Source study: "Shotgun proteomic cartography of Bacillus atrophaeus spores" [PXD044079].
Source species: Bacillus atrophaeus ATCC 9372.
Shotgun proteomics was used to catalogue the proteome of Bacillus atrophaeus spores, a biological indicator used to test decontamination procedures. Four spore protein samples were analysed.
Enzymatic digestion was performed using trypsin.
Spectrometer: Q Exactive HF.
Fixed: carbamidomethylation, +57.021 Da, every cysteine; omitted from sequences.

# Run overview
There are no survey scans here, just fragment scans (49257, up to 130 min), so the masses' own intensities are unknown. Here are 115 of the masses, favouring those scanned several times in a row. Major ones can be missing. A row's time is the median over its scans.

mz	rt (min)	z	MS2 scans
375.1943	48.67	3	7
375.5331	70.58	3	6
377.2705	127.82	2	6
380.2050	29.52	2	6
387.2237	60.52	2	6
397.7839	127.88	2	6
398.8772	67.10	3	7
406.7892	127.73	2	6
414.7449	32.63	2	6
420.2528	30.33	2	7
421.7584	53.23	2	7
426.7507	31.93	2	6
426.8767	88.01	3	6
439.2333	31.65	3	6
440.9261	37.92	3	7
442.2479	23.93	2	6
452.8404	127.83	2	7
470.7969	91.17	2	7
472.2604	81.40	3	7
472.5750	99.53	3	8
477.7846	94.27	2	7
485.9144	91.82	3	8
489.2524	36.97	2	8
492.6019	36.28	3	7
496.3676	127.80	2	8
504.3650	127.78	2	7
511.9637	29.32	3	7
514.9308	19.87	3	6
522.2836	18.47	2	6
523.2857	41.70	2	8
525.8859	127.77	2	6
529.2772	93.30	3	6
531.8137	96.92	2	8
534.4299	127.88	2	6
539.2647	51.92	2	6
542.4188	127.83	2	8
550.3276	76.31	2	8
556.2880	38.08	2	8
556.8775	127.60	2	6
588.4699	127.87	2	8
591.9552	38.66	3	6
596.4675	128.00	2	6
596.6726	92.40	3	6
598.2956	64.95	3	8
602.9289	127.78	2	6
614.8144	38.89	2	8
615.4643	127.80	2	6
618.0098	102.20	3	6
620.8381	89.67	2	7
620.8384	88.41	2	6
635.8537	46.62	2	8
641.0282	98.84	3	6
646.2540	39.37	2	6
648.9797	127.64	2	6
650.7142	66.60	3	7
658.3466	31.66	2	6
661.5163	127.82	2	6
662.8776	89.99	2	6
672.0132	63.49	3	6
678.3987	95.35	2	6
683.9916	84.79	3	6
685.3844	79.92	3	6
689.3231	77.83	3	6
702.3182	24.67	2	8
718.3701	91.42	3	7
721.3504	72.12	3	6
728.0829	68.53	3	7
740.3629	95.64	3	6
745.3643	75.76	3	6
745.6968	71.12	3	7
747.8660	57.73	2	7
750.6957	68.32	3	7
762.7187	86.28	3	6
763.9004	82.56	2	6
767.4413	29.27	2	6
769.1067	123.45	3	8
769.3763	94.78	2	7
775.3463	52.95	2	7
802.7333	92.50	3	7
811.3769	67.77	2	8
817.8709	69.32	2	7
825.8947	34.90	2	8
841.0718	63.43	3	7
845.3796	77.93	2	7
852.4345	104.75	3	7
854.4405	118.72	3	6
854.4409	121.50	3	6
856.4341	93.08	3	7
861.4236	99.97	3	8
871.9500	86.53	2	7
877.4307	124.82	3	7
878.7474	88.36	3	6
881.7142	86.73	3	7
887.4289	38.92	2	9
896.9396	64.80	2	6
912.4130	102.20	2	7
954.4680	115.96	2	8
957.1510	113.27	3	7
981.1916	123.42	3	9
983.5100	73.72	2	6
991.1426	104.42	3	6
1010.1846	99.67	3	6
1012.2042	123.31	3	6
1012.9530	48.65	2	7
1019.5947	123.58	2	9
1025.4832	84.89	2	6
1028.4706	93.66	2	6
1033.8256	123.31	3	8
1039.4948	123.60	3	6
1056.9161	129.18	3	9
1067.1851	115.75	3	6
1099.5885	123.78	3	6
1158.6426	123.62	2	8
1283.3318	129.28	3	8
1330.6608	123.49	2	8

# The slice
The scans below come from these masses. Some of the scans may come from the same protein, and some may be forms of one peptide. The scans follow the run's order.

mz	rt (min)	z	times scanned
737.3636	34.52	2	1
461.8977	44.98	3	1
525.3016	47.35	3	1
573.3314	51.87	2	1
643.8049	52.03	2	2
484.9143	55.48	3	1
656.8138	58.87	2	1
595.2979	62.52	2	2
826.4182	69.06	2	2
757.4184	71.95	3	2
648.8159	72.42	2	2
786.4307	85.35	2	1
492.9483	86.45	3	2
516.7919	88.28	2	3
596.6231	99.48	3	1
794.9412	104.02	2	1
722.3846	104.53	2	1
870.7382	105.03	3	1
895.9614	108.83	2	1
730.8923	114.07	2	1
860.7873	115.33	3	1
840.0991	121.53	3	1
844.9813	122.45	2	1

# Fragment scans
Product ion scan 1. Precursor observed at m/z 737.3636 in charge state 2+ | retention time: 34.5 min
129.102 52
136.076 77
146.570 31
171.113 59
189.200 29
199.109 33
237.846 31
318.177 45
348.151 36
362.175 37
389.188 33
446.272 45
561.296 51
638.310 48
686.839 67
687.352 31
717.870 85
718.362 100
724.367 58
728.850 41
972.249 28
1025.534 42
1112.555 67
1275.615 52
Annotated peaks:
318.177 → y3
446.272 → y4
561.296 → y5
724.367 → y6
1025.534 → y9
1112.555 → y10
1275.615 → y11
638.310 → y11^2
686.839 → y12^2
199.109 → b2
362.175 → b3
129.102 → y1-H2O
171.113 → a2
728.850 → precursor-NH3^2
136.076 → imm Y
Shortlist: {"TPYSSTIYDKNGK": "high, 99%"}

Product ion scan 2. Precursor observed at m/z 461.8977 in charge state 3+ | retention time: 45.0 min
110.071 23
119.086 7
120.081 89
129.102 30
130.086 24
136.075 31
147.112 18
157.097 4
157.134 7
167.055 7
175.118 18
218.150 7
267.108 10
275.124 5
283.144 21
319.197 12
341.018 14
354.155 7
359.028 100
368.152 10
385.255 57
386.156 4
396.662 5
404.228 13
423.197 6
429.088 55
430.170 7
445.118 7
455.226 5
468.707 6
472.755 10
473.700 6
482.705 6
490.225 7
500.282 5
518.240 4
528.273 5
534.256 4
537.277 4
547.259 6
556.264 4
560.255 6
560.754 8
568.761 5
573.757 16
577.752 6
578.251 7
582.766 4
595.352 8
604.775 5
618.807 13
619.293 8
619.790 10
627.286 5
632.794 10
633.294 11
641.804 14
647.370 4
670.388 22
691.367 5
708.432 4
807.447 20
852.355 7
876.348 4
Annotated peaks:
175.118 → y1
385.255 → y3
500.282 → y4
670.388 → y6
807.447 → y7
404.228 → y7^2
472.755 → y8^2
537.277 → y9^2
618.807 → y10^2
595.352 → y5-H2O
528.273 → y9-H2O^2
283.144 → a2
423.197 → internal HGLD
430.170 → internal YEH
110.071 → imm H
120.081 → imm F
136.075 → imm Y
Shortlist: {"FYEHHGLDPIR": "high, 99%"}

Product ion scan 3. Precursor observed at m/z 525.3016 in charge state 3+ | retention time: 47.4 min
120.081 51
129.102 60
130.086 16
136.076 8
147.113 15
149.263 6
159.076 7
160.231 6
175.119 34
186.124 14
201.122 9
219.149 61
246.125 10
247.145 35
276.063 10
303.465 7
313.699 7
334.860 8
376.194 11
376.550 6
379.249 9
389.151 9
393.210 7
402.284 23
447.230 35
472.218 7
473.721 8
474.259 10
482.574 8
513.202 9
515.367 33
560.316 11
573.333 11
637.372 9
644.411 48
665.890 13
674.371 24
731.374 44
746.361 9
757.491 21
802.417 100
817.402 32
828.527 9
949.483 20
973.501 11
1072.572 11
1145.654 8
Annotated peaks:
175.119 → y1
402.284 → y3
515.367 → y4
644.411 → y5
757.491 → y6
379.249 → y6^2
828.527 → y7
1145.654 → y10
573.333 → y10^2
637.372 → y11^2
665.890 → y12^2
746.361 → b8
817.402 → b9
313.699 → y5-H2O^2
Shortlist: {"SGVGKSETALELVKR": "high, 99%"}
Probable co-eluting peptide: VFAGNLASNR [z=2] - b2 247.145, y3 376.194, y4 447.230, y5 560.316, y8 802.417, y9 949.483

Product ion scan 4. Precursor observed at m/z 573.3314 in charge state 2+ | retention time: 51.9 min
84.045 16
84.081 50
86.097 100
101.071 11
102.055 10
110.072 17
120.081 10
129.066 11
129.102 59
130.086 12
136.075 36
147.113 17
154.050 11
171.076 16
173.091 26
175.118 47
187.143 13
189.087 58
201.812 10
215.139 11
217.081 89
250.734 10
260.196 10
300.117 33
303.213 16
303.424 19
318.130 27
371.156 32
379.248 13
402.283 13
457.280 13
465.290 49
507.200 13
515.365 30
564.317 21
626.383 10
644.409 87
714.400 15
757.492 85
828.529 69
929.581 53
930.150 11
Compared with scan 3, this peptide measures about 428.23 Da lighter. The peaks in common include scan 3's y1, y3, y4, y5, y6, y6^2 and y7. Moved by the same mass: scan 3's b8 to 318.130 (b3 here).
Annotated peaks:
175.118 → y1
303.213 → y2
402.283 → y3
515.365 → y4
644.409 → y5
757.492 → y6
379.248 → y6^2
828.529 → y7
929.581 → y8
465.290 → y8^2
217.081 → b2
318.130 → b3
300.117 → b3-H2O
371.156 → b4-H2O
189.087 → a2
564.317 → precursor-H2O^2
173.091 → internal TA
84.045 → imm E-H2O
84.081 → imm K-NH3
86.097 → imm L/I
102.055 → imm E
Shortlist: {"SETALELVKR": "high, 99%"}

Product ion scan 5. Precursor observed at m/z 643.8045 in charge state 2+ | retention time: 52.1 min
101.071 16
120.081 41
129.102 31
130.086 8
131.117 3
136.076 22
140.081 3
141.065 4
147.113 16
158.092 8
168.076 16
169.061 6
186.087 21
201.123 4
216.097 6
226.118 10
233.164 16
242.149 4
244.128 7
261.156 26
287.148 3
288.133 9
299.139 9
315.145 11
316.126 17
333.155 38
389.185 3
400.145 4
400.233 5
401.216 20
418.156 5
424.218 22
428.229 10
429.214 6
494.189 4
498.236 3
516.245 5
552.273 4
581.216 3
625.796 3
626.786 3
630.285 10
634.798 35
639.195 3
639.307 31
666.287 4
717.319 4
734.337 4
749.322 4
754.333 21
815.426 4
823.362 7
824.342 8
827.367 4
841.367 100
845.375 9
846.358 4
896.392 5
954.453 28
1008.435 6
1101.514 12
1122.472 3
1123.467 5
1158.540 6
Annotated peaks:
147.113 → y1
261.156 → y2
424.218 → y3
552.273 → y4
639.307 → y5
754.333 → y6
841.367 → y7
954.453 → y8
1101.514 → y9
1158.540 → y10
186.087 → b2
333.155 → b3
129.102 → y1-H2O
130.086 → y1-NH3
244.128 → y2-NH3
823.362 → y7-H2O
824.342 → y7-NH3
168.076 → b2-H2O
169.061 → b2-NH3
315.145 → b3-H2O
316.126 → b3-NH3
428.229 → b4-H2O
429.214 → b4-NH3
516.245 → b5-NH3
630.285 → b6-H2O
717.319 → b7-H2O
845.375 → b8-H2O
846.358 → b8-NH3
1008.435 → b9-H2O
1123.467 → b10-NH3
101.071 → a1
158.092 → a2
634.798 → precursor-H2O^2
201.123 → internal IS
216.097 → internal SQ
418.156 → internal SDSQ
494.189 → internal DSQY
120.081 → imm F
136.076 → imm Y
Shortlist: {"QGFISDSQYNK": "high, 99%"}

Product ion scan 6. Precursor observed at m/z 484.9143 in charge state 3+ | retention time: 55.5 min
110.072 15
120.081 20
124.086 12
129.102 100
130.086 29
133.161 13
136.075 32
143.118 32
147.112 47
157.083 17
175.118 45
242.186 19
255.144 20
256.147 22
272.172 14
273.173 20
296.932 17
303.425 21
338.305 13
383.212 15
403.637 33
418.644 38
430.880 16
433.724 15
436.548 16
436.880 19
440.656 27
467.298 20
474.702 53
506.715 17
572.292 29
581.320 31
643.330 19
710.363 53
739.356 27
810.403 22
Annotated peaks:
147.112 → y1
739.356 → y6
810.403 → y7
572.292 → b5
643.330 → b6
129.102 → y1-H2O
130.086 → y1-NH3
120.081 → imm F
Shortlist: {"RMGLNAAEQFTSK": "fairly high, 90%"}

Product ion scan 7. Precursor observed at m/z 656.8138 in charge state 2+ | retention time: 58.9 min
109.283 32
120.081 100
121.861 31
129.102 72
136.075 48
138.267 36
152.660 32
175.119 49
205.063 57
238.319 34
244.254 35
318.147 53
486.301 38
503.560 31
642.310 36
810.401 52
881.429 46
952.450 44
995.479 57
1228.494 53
Annotated peaks:
810.401 → y7
881.429 → y8
995.479 → y9
205.063 → b2
318.147 → b3
129.102 → y1-H2O
120.081 → imm F
Shortlist: {"M(ox)GLNAAEQFTSK": "fairly high, 90%"}

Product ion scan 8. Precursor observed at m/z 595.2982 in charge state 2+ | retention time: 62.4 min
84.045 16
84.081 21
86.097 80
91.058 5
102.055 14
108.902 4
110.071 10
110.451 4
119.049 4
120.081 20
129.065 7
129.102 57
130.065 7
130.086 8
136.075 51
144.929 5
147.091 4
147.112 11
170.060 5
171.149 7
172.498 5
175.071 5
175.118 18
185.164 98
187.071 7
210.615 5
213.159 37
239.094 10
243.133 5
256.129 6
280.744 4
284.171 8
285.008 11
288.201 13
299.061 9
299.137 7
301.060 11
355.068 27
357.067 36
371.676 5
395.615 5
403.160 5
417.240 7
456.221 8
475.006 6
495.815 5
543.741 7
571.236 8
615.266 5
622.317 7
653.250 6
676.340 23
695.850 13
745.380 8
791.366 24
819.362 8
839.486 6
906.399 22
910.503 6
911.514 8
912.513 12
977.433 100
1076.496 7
Annotated peaks:
175.118 → y1
288.201 → y2
417.240 → y3
676.340 → y5
791.366 → y6
906.399 → y7
977.433 → y8
1076.496 → y9
213.159 → b2
185.164 → a2
187.071 → internal AD
243.133 → internal EI
84.045 → imm E-H2O
86.097 → imm L/I
102.055 → imm E
Shortlist: {"LVADDCVEIR": "high, 99%"}

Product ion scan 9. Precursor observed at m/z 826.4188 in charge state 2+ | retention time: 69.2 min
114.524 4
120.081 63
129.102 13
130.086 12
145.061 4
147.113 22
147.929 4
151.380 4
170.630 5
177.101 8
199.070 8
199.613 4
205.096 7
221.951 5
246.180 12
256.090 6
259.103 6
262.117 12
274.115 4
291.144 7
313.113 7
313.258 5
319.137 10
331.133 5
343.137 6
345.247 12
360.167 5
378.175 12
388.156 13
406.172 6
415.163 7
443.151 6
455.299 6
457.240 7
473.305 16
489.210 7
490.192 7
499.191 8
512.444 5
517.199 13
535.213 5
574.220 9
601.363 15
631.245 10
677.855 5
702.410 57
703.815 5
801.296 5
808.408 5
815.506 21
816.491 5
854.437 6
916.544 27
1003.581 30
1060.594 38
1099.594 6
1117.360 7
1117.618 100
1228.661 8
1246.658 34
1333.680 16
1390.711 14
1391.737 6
Annotated peaks:
147.113 → y1
246.180 → y2
345.247 → y3
473.305 → y4
601.363 → y5
702.410 → y6
815.506 → y7
916.544 → y8
1003.581 → y9
1060.594 → y10
1117.618 → y11
1246.658 → y12
1333.680 → y13
1390.711 → y14
262.117 → b3
319.137 → b4
406.172 → b5
535.213 → b6
129.102 → y1-H2O
130.086 → y1-NH3
1099.594 → y11-H2O
1228.661 → y12-H2O
388.156 → b5-H2O
517.199 → b6-H2O
574.220 → b7-H2O
631.245 → b8-H2O
291.144 → a4
378.175 → a5
145.061 → internal GS
177.101 → internal GF-CO
205.096 → internal GF
457.240 → internal TQQV
120.081 → imm F
Shortlist: {"GGFGSEGGSTITQQVVK": "high, 99%"}

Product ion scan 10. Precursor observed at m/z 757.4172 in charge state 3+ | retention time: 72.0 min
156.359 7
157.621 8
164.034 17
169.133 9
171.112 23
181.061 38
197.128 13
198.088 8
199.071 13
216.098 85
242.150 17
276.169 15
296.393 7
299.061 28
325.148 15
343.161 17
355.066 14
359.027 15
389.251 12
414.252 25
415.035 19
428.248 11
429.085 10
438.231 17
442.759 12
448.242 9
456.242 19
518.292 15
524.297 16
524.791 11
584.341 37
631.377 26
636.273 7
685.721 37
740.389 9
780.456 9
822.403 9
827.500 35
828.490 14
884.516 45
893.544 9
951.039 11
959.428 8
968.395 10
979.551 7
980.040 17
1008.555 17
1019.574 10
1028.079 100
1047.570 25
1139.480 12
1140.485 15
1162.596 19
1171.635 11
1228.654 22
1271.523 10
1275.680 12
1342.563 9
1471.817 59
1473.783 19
Annotated peaks:
389.251 → y3
518.292 → y4
631.377 → y5
827.500 → y7
414.252 → y7^2
884.516 → y8
442.759 → y8^2
1047.570 → y9
524.297 → y9^2
1162.596 → y10
1275.680 → y11
1471.817 → y13
951.039 → y17^2
979.551 → y18^2
1028.079 → y19^2
685.721 → y19^3
216.098 → b2
1019.574 → y19-NH3^2
198.088 → b2-H2O
199.071 → b2-NH3
169.133 → internal PV-CO
197.128 → internal PV
343.161 → internal PGST
456.242 → internal VIEN
584.341 → internal PGSTIK
Shortlist: {"SQPGSTIKPVLDYGPVIENKK": "high, 99%"}

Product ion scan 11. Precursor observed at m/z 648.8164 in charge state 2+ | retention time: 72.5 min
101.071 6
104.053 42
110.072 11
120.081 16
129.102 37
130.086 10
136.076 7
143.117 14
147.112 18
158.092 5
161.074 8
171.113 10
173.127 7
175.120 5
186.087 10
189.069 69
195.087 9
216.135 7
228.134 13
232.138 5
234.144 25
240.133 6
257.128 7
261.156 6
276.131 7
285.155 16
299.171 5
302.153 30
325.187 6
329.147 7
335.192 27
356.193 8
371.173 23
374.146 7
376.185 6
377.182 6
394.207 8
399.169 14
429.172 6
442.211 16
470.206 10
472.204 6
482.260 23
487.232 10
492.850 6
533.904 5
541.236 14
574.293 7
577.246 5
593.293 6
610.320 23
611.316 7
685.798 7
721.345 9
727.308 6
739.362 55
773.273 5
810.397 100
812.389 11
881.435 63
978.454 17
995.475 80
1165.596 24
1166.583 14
Compared with scan 7, the neutral mass is about 15.99 Da lighter. The peaks in common include that scan's y7, y8 and y9. Shifted by that mass: scan 7's b2 to 189.069, b3 to 302.153.
Annotated peaks:
147.112 → y1
234.144 → y2
335.192 → y3
482.260 → y4
610.320 → y5
739.362 → y6
810.397 → y7
881.435 → y8
995.475 → y9
189.069 → b2
302.153 → b3
487.232 → b5
129.102 → y1-H2O
130.086 → y1-NH3
216.135 → y2-H2O
593.293 → y5-NH3
721.345 → y6-H2O
978.454 → y9-NH3
574.293 → y11-H2O^2
399.169 → b4-NH3
470.206 → b5-NH3
161.074 → a2
143.117 → internal GL-CO
158.092 → internal NA-CO
171.113 → internal GL
186.087 → internal NA
228.134 → internal LN
276.131 → internal QF
285.155 → internal GLN
299.171 → internal LNA
329.147 → internal AEQ
356.193 → internal GLNA
377.182 → internal QFT
101.071 → imm Q
104.053 → imm M
120.081 → imm F
Shortlist: {"MGLNAAEQFTSK": "high, 99%"}

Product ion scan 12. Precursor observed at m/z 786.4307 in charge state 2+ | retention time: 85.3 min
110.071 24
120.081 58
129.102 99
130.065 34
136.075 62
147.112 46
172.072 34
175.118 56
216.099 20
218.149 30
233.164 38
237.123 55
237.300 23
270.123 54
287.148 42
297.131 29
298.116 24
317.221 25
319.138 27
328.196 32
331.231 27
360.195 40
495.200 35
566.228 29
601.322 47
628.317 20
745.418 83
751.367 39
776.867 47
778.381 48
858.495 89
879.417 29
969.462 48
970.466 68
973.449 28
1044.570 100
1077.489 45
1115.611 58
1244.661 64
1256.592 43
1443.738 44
Annotated peaks:
175.118 → y1
745.418 → y6
858.495 → y7
1044.570 → y8
1115.611 → y9
1244.661 → y10
1443.738 → y12
328.196 → b3
Shortlist: {"KAQEAWLSIQLER": "high, 99%"}

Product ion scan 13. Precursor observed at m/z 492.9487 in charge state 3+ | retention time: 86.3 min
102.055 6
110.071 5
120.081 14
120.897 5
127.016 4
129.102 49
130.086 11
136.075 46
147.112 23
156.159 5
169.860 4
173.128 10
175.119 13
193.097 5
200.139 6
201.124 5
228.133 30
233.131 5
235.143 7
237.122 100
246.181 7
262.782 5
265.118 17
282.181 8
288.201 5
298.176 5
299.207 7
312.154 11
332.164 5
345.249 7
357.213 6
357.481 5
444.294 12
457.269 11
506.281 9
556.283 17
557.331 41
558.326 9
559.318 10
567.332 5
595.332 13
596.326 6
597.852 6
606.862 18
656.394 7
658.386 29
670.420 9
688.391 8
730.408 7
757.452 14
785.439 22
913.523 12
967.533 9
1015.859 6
Annotated peaks:
147.112 → y1
246.181 → y2
345.249 → y3
173.128 → y3^2
557.331 → y5
670.420 → y6
785.439 → y7
913.523 → y8
457.269 → y8^2
606.862 → y11^2
688.391 → y12^2
265.118 → b2
129.102 → y1-H2O
130.086 → y1-NH3
597.852 → y11-H2O^2
237.122 → a2
201.124 → internal SI
312.154 → internal PDV
357.213 → internal IKD
136.075 → imm Y
Shortlist: {"TYVSIKDIPDVVK": "high, 99%"}
Probable co-eluting peptide: GGLVVDIGVR [z=2] - y1 175.119, b3 228.133, y4 444.294, y5 559.318, y6 658.386, y7 757.452

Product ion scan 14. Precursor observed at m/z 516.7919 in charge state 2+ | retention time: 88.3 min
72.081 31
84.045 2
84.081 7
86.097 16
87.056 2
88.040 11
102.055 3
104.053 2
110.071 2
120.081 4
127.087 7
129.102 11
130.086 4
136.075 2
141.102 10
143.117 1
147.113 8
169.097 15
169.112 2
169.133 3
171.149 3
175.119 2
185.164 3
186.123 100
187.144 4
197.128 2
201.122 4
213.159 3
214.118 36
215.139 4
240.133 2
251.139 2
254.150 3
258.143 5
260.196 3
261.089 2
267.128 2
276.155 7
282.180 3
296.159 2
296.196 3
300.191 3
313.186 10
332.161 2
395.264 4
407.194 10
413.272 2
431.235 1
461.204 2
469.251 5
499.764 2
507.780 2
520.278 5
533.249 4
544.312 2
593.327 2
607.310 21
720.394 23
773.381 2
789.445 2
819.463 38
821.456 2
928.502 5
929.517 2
Annotated peaks:
147.113 → y1
276.155 → y2
407.194 → y3
520.278 → y4
607.310 → y5
720.394 → y6
819.463 → y7
214.118 → b2
313.186 → b3
129.102 → y1-H2O
130.086 → y1-NH3
258.143 → y2-H2O
296.159 → b3-NH3
87.056 → a1
186.123 → a2
507.780 → precursor-H2O^2
185.164 → internal VL-CO
201.122 → internal LS
213.159 → internal VL
261.089 → internal ME
282.180 → internal VLS-H2O
300.191 → internal VLS
332.161 → internal SLM
413.272 → internal VLSL
461.204 → internal SLME
72.081 → imm V
84.045 → imm E-H2O
84.081 → imm K-NH3
86.097 → imm L/I
102.055 → imm E
104.053 → imm M
Shortlist: {"NVVLSLMEK": "high, 99%"}

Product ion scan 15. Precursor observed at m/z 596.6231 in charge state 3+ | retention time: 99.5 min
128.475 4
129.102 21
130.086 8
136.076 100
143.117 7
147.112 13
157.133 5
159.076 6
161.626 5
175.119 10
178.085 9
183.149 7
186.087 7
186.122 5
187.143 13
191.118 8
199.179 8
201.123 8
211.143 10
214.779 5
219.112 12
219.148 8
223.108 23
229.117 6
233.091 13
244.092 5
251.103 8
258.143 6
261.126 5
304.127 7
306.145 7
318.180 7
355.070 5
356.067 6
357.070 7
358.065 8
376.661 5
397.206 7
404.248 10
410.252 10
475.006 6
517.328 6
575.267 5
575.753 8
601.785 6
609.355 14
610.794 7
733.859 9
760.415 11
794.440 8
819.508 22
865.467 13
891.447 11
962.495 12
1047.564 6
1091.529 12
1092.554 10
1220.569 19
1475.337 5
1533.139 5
Annotated peaks:
147.112 → y1
404.248 → y3
517.328 → y4
760.415 → y6
891.447 → y7
962.495 → y8
1091.529 → y9
1220.569 → y10
610.794 → y10^2
733.859 → y12^2
251.103 → b2
129.102 → y1-H2O
130.086 → y1-NH3
258.143 → y2-H2O
601.785 → y10-H2O^2
233.091 → b2-H2O
304.127 → b3-H2O
223.108 → a2
159.076 → internal SA
191.118 → internal AF-CO
201.123 → internal VE-CO
219.112 → internal AF
229.117 → internal VE
244.092 → internal NE
306.145 → internal SAF
318.180 → internal AFV
136.076 → imm Y
Shortlist: {"YSAFVEEAMNEIKEK": "high, 99%"}

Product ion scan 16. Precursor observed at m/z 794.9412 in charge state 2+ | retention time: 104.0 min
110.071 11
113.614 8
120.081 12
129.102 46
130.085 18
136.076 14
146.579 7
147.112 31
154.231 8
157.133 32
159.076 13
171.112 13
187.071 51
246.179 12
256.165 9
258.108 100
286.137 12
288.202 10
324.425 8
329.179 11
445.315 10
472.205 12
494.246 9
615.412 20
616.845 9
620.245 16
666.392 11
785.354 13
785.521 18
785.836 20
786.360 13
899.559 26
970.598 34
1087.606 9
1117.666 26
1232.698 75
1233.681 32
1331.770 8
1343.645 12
Annotated peaks:
147.112 → y1
445.315 → y4
615.412 → y6
785.521 → y8
899.559 → y9
970.598 → y10
1117.666 → y11
1232.698 → y12
616.845 → y12^2
1331.770 → y13
666.392 → y13^2
187.071 → b2
258.108 → b3
472.205 → b5
129.102 → y1-H2O
130.085 → y1-NH3
159.076 → a2
171.112 → internal AV
286.137 → internal AVD
120.081 → imm F
Shortlist: {"DAAVDFANGLGLGLKK": "high, 99%"}

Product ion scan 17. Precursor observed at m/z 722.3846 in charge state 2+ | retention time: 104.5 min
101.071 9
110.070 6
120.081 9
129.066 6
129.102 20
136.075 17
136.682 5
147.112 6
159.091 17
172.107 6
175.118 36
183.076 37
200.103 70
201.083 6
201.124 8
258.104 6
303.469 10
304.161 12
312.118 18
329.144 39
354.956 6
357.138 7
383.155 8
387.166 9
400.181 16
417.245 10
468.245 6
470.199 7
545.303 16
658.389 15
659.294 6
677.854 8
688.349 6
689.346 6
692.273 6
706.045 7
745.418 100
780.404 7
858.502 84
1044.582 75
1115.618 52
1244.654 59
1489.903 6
Relative to scan 12, the neutral mass is about 128.09 Da lighter. Recurring here: that scan's y1, y6, y7, y8, y9 and y10. Moved by the same mass: that scan's b3 to 200.103 (b2 here).
Annotated peaks:
175.118 → y1
304.161 → y2
417.245 → y3
545.303 → y4
658.389 → y5
745.418 → y6
858.502 → y7
1044.582 → y8
1115.618 → y9
1244.654 → y10
200.103 → b2
329.144 → b3
400.181 → b4
677.854 → y11-H2O^2
183.076 → b2-NH3
312.118 → b3-NH3
383.155 → b4-NH3
172.107 → a2
201.124 → internal LS
387.166 → internal EAW
101.071 → imm Q
159.091 → imm W
Shortlist: {"AQEAWLSIQLER": "high, 99%"}

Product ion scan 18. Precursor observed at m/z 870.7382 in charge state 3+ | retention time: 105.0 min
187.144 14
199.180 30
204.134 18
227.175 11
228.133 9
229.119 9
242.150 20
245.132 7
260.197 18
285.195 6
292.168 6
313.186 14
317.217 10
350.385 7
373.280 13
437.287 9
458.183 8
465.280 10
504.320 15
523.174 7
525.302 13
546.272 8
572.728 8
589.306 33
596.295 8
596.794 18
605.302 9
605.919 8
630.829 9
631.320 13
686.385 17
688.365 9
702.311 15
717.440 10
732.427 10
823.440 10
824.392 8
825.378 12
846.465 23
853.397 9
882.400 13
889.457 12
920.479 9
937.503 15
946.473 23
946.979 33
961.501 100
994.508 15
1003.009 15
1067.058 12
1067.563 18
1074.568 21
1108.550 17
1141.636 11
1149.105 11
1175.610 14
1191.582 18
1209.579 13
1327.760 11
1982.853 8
Annotated peaks:
260.197 → y2
1209.579 → y10
605.302 → y10^2
824.392 → b14^2
1191.582 → y10-H2O
596.295 → y10-H2O^2
Shortlist: {"EYEKSNSNKYSAFVEEAMNEIK": "low, 45%"}

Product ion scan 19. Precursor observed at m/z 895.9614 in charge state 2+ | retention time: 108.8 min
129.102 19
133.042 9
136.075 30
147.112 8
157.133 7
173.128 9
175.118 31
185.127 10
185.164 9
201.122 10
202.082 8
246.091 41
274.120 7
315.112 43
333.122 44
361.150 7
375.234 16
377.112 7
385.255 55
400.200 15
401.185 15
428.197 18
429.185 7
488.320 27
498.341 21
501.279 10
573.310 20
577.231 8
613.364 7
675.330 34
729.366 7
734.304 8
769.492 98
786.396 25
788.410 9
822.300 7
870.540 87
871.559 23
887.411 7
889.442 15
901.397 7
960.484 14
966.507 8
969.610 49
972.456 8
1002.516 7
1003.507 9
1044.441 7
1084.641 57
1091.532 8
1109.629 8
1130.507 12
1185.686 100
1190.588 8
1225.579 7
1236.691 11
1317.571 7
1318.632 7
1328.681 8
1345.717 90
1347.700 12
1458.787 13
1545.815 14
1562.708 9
Annotated peaks:
175.118 → y1
375.234 → y3
488.320 → y4
769.492 → y7
870.540 → y8
969.610 → y9
1084.641 → y10
1185.686 → y11
1345.717 → y12
1458.787 → y13
1545.815 → y14
246.091 → b2
333.122 → b3
822.300 → b7
1328.681 → y12-NH3
315.112 → b3-H2O
428.197 → b4-H2O
429.185 → b4-NH3
157.133 → internal AI-CO
173.128 → internal SL-CO
185.127 → internal AI
201.122 → internal SL
202.082 → internal NS
274.120 → internal LC
377.112 → internal CTD
133.042 → imm C(cam)
Shortlist: {"MNSLCTDVTPAIILSR": "high, 99%"}

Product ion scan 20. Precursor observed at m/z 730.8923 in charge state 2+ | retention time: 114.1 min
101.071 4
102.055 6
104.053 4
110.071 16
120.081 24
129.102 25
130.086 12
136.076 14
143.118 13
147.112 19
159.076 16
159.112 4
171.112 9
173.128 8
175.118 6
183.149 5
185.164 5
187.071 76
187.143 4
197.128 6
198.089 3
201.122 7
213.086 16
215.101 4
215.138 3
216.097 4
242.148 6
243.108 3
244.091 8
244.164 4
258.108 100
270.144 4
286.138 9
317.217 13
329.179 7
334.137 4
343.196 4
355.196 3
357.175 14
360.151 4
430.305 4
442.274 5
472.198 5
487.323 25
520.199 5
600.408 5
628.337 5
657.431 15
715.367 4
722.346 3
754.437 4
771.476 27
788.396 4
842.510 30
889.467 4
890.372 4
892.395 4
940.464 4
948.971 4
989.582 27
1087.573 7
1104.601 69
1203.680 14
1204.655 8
Against scan 16, this peptide measures about 128.10 Da lighter. The peaks in common include that scan's b2, b3, b5 and y1. Shifted by that mass: that scan's y4 to 317.217 (y3 here), y6 to 487.323 (y5 here), y8 to 657.431 (y7 here), y9 to 771.476 (y8 here), y10 to 842.510 (y9 here).
Annotated peaks:
147.112 → y1
317.217 → y3
430.305 → y4
487.323 → y5
600.408 → y6
657.431 → y7
771.476 → y8
842.510 → y9
989.582 → y10
1104.601 → y11
1203.680 → y12
187.071 → b2
258.108 → b3
357.175 → b4
472.198 → b5
129.102 → y1-H2O
130.086 → y1-NH3
754.437 → y8-NH3
1087.573 → y11-NH3
159.076 → a2
329.179 → a4
143.118 → internal AV-CO
171.112 → internal AV
215.101 → internal VD
242.148 → internal AAV
243.108 → internal ANG
286.138 → internal AVD
334.137 → internal DFA
120.081 → imm F
Shortlist: {"DAAVDFANGLGLGLK": "high, 99%"}

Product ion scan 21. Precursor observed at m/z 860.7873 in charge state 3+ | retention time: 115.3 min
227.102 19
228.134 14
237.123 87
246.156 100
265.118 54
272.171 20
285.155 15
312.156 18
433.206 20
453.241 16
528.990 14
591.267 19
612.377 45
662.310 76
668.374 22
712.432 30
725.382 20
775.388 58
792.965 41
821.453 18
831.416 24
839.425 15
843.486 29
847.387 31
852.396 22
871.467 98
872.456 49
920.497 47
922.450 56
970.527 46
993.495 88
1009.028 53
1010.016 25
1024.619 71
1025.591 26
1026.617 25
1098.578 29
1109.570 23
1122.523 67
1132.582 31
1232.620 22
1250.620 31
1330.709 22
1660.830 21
Compared with scan 13, the neutral mass is about 1103.52 Da heavier. Recurring here: scan 13's b2. Moved by the same mass, divided by the ion's charge: that scan's y1 to 1250.620 (y11 here), y5 to 1660.830 (y15 here), y8^2 to 1009.028 (y18^2 here).
Annotated peaks:
246.156 → y2
591.267 → y5
662.310 → y6
775.388 → y7
922.450 → y8
993.495 → y9
1122.523 → y10
1250.620 → y11
1660.830 → y15
1009.028 → y18^2
265.118 → b2
920.497 → b8
1132.582 → b10
1330.709 → b12
1232.620 → y11-H2O
433.206 → b4-H2O
821.453 → b15-NH3^2
237.123 → a2
Shortlist: {"TYVSIKDIPDVVKEAFIATEDAR": "high, 99%"}

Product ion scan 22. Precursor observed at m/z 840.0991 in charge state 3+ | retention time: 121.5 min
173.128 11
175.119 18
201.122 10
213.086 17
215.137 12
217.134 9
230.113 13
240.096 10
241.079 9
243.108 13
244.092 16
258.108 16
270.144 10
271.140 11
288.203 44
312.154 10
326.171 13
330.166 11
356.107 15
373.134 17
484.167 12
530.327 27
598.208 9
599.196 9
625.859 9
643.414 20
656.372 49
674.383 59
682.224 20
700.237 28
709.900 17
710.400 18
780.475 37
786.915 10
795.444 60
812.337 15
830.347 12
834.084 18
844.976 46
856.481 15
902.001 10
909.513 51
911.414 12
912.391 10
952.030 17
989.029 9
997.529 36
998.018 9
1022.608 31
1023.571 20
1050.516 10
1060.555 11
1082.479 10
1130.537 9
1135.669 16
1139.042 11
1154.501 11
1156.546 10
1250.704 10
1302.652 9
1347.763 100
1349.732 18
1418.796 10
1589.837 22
Annotated peaks:
175.119 → y1
288.203 → y2
530.327 → y4
643.414 → y5
780.475 → y6
909.513 → y7
1022.608 → y8
1135.669 → y9
1250.704 → y10
625.859 → y10^2
1347.763 → y11
674.383 → y11^2
1418.796 → y12
709.900 → y12^2
1589.837 → y14
795.444 → y14^2
844.976 → y15^2
952.030 → y17^2
258.108 → b2
373.134 → b3
830.347 → b7
786.915 → y14-NH3^2
240.096 → b2-H2O
241.079 → b2-NH3
356.107 → b3-NH3
484.167 → b4-NH3
598.208 → b5-H2O
599.196 → b5-NH3
700.237 → b6-NH3
812.337 → b7-H2O
911.414 → b8-H2O
912.391 → b8-NH3
1082.479 → b10-H2O
1154.501 → b11-NH3
230.113 → a2
834.084 → precursor-H2O^3
213.086 → internal PD
215.137 → internal TL
243.108 → internal GNA
244.092 → internal DQ
271.140 → internal VGN
312.154 → internal DTL-H2O
326.171 → internal PDL
330.166 → internal DTL
710.400 → y12^2 13C
Shortlist: {"QEDQDTLVGNAPDLIEHLLEIR": "high, 99%"}

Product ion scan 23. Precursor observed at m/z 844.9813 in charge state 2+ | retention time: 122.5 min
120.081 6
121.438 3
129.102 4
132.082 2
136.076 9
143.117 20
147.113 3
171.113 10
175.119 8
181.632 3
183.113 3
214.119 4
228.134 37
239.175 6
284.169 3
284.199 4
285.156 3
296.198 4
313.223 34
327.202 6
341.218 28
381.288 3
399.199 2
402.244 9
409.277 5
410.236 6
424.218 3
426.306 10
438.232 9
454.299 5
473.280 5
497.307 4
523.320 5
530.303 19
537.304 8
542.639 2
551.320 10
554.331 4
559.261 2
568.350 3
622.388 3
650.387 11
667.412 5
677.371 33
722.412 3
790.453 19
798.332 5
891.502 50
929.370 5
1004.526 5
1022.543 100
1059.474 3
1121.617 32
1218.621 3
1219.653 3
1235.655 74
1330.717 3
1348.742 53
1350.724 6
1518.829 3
Annotated peaks:
175.119 → y1
402.244 → y4
473.280 → y5
530.303 → y6
677.371 → y7
790.453 → y8
891.502 → y9
1022.543 → y10
1121.617 → y11
1235.655 → y12
1348.742 → y13
1518.829 → y15
171.113 → b2
228.134 → b3
341.218 → b4
454.299 → b5
568.350 → b6
667.412 → b7
1004.526 → y10-H2O
1218.621 → y12-NH3
1330.717 → y13-H2O
722.412 → y14-H2O^2
551.320 → b6-NH3
650.387 → b7-NH3
143.117 → a2
313.223 → a4
426.306 → a5
214.119 → internal NV
327.202 → internal INV
120.081 → imm F
Shortlist: {"GLGIINVMTLFGAGAVR": "high, 99%"}

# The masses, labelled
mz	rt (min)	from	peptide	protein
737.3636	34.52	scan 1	TPYSSTIYDKNGK	Peptidoglycan glycosyltransferase (Penicillin-binding proteins 1A and 1B) (A0ABN3ZBA4)
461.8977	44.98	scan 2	FYEHHGLDPIR	Peptidoglycan glycosyltransferase (Penicillin-binding proteins 1A and 1B) (A0ABN3ZBA4)
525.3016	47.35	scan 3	SGVGKSETALELVKR	hprK
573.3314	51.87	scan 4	SETALELVKR	hprK
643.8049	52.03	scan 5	QGFISDSQYNK	Peptidoglycan glycosyltransferase (Penicillin-binding proteins 1A and 1B) (A0ABN3ZBA4)
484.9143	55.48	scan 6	RMGLNAAEQFTSK	hprK
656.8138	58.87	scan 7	M(ox)GLNAAEQFTSK	hprK
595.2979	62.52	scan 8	LVADDCVEIR	hprK
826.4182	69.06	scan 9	GGFGSEGGSTITQQVVK	Peptidoglycan glycosyltransferase (Penicillin-binding proteins 1A and 1B) (A0ABN3ZBA4)
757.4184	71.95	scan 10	SQPGSTIKPVLDYGPVIENKK	Peptidoglycan glycosyltransferase (Penicillin-binding proteins 1A and 1B) (A0ABN3ZBA4)
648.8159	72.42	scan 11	MGLNAAEQFTSK	hprK
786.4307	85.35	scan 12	KAQEAWLSIQLER	Peptidoglycan glycosyltransferase (Penicillin-binding proteins 1A and 1B) (A0ABN3ZBA4)
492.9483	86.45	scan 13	TYVSIKDIPDVVK	Peptidoglycan glycosyltransferase (Penicillin-binding proteins 1A and 1B) (A0ABN3ZBA4)
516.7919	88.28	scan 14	NVVLSLMEK	Peptidoglycan glycosyltransferase (Penicillin-binding proteins 1A and 1B) (A0ABN3ZBA4)
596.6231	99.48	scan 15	YSAFVEEAMNEIKEK	Peptidoglycan glycosyltransferase (Penicillin-binding proteins 1A and 1B) (A0ABN3ZBA4)
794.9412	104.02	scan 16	DAAVDFANGLGLGLKK	Peptidoglycan glycosyltransferase (Penicillin-binding proteins 1A and 1B) (A0ABN3ZBA4)
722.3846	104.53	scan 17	AQEAWLSIQLER	Peptidoglycan glycosyltransferase (Penicillin-binding proteins 1A and 1B) (A0ABN3ZBA4)
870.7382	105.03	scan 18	EYEKSNSNKYSAFVEEAMNEIK (only a guess)	Peptidoglycan glycosyltransferase (Penicillin-binding proteins 1A and 1B) (A0ABN3ZBA4), if the peptide is right
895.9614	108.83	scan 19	MNSLCTDVTPAIILSR	hprK
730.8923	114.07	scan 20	DAAVDFANGLGLGLK	Peptidoglycan glycosyltransferase (Penicillin-binding proteins 1A and 1B) (A0ABN3ZBA4)
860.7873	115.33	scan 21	TYVSIKDIPDVVKEAFIATEDAR	Peptidoglycan glycosyltransferase (Penicillin-binding proteins 1A and 1B) (A0ABN3ZBA4)
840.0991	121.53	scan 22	QEDQDTLVGNAPDLIEHLLEIR	hprK
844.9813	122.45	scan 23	GLGIINVMTLFGAGAVR	hprK

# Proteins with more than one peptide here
- Scans 1, 2, 5, 9, 10, 12, 13, 14, 15, 16, 17, 20 and 21: 13 peptides of Peptidoglycan glycosyltransferase (Penicillin-binding proteins 1A and 1B) (BATR1942_09020, A0ABN3ZBA4). These scans cover residues 77-89, 100-133, 144-160, 173-185, 257-276, 301-315, 390-410 and 465-480 of its 917 residues. Scan 18 may belong here too.
- Scans 3, 4, 6, 7, 8, 11, 19, 22 and 23: 8 peptides of HPr kinase/phosphorylase (hprK, A0ABM5M1I9). These scans cover residues 75-90, 155-169, 173-221 and 286-298 of its 310 residues.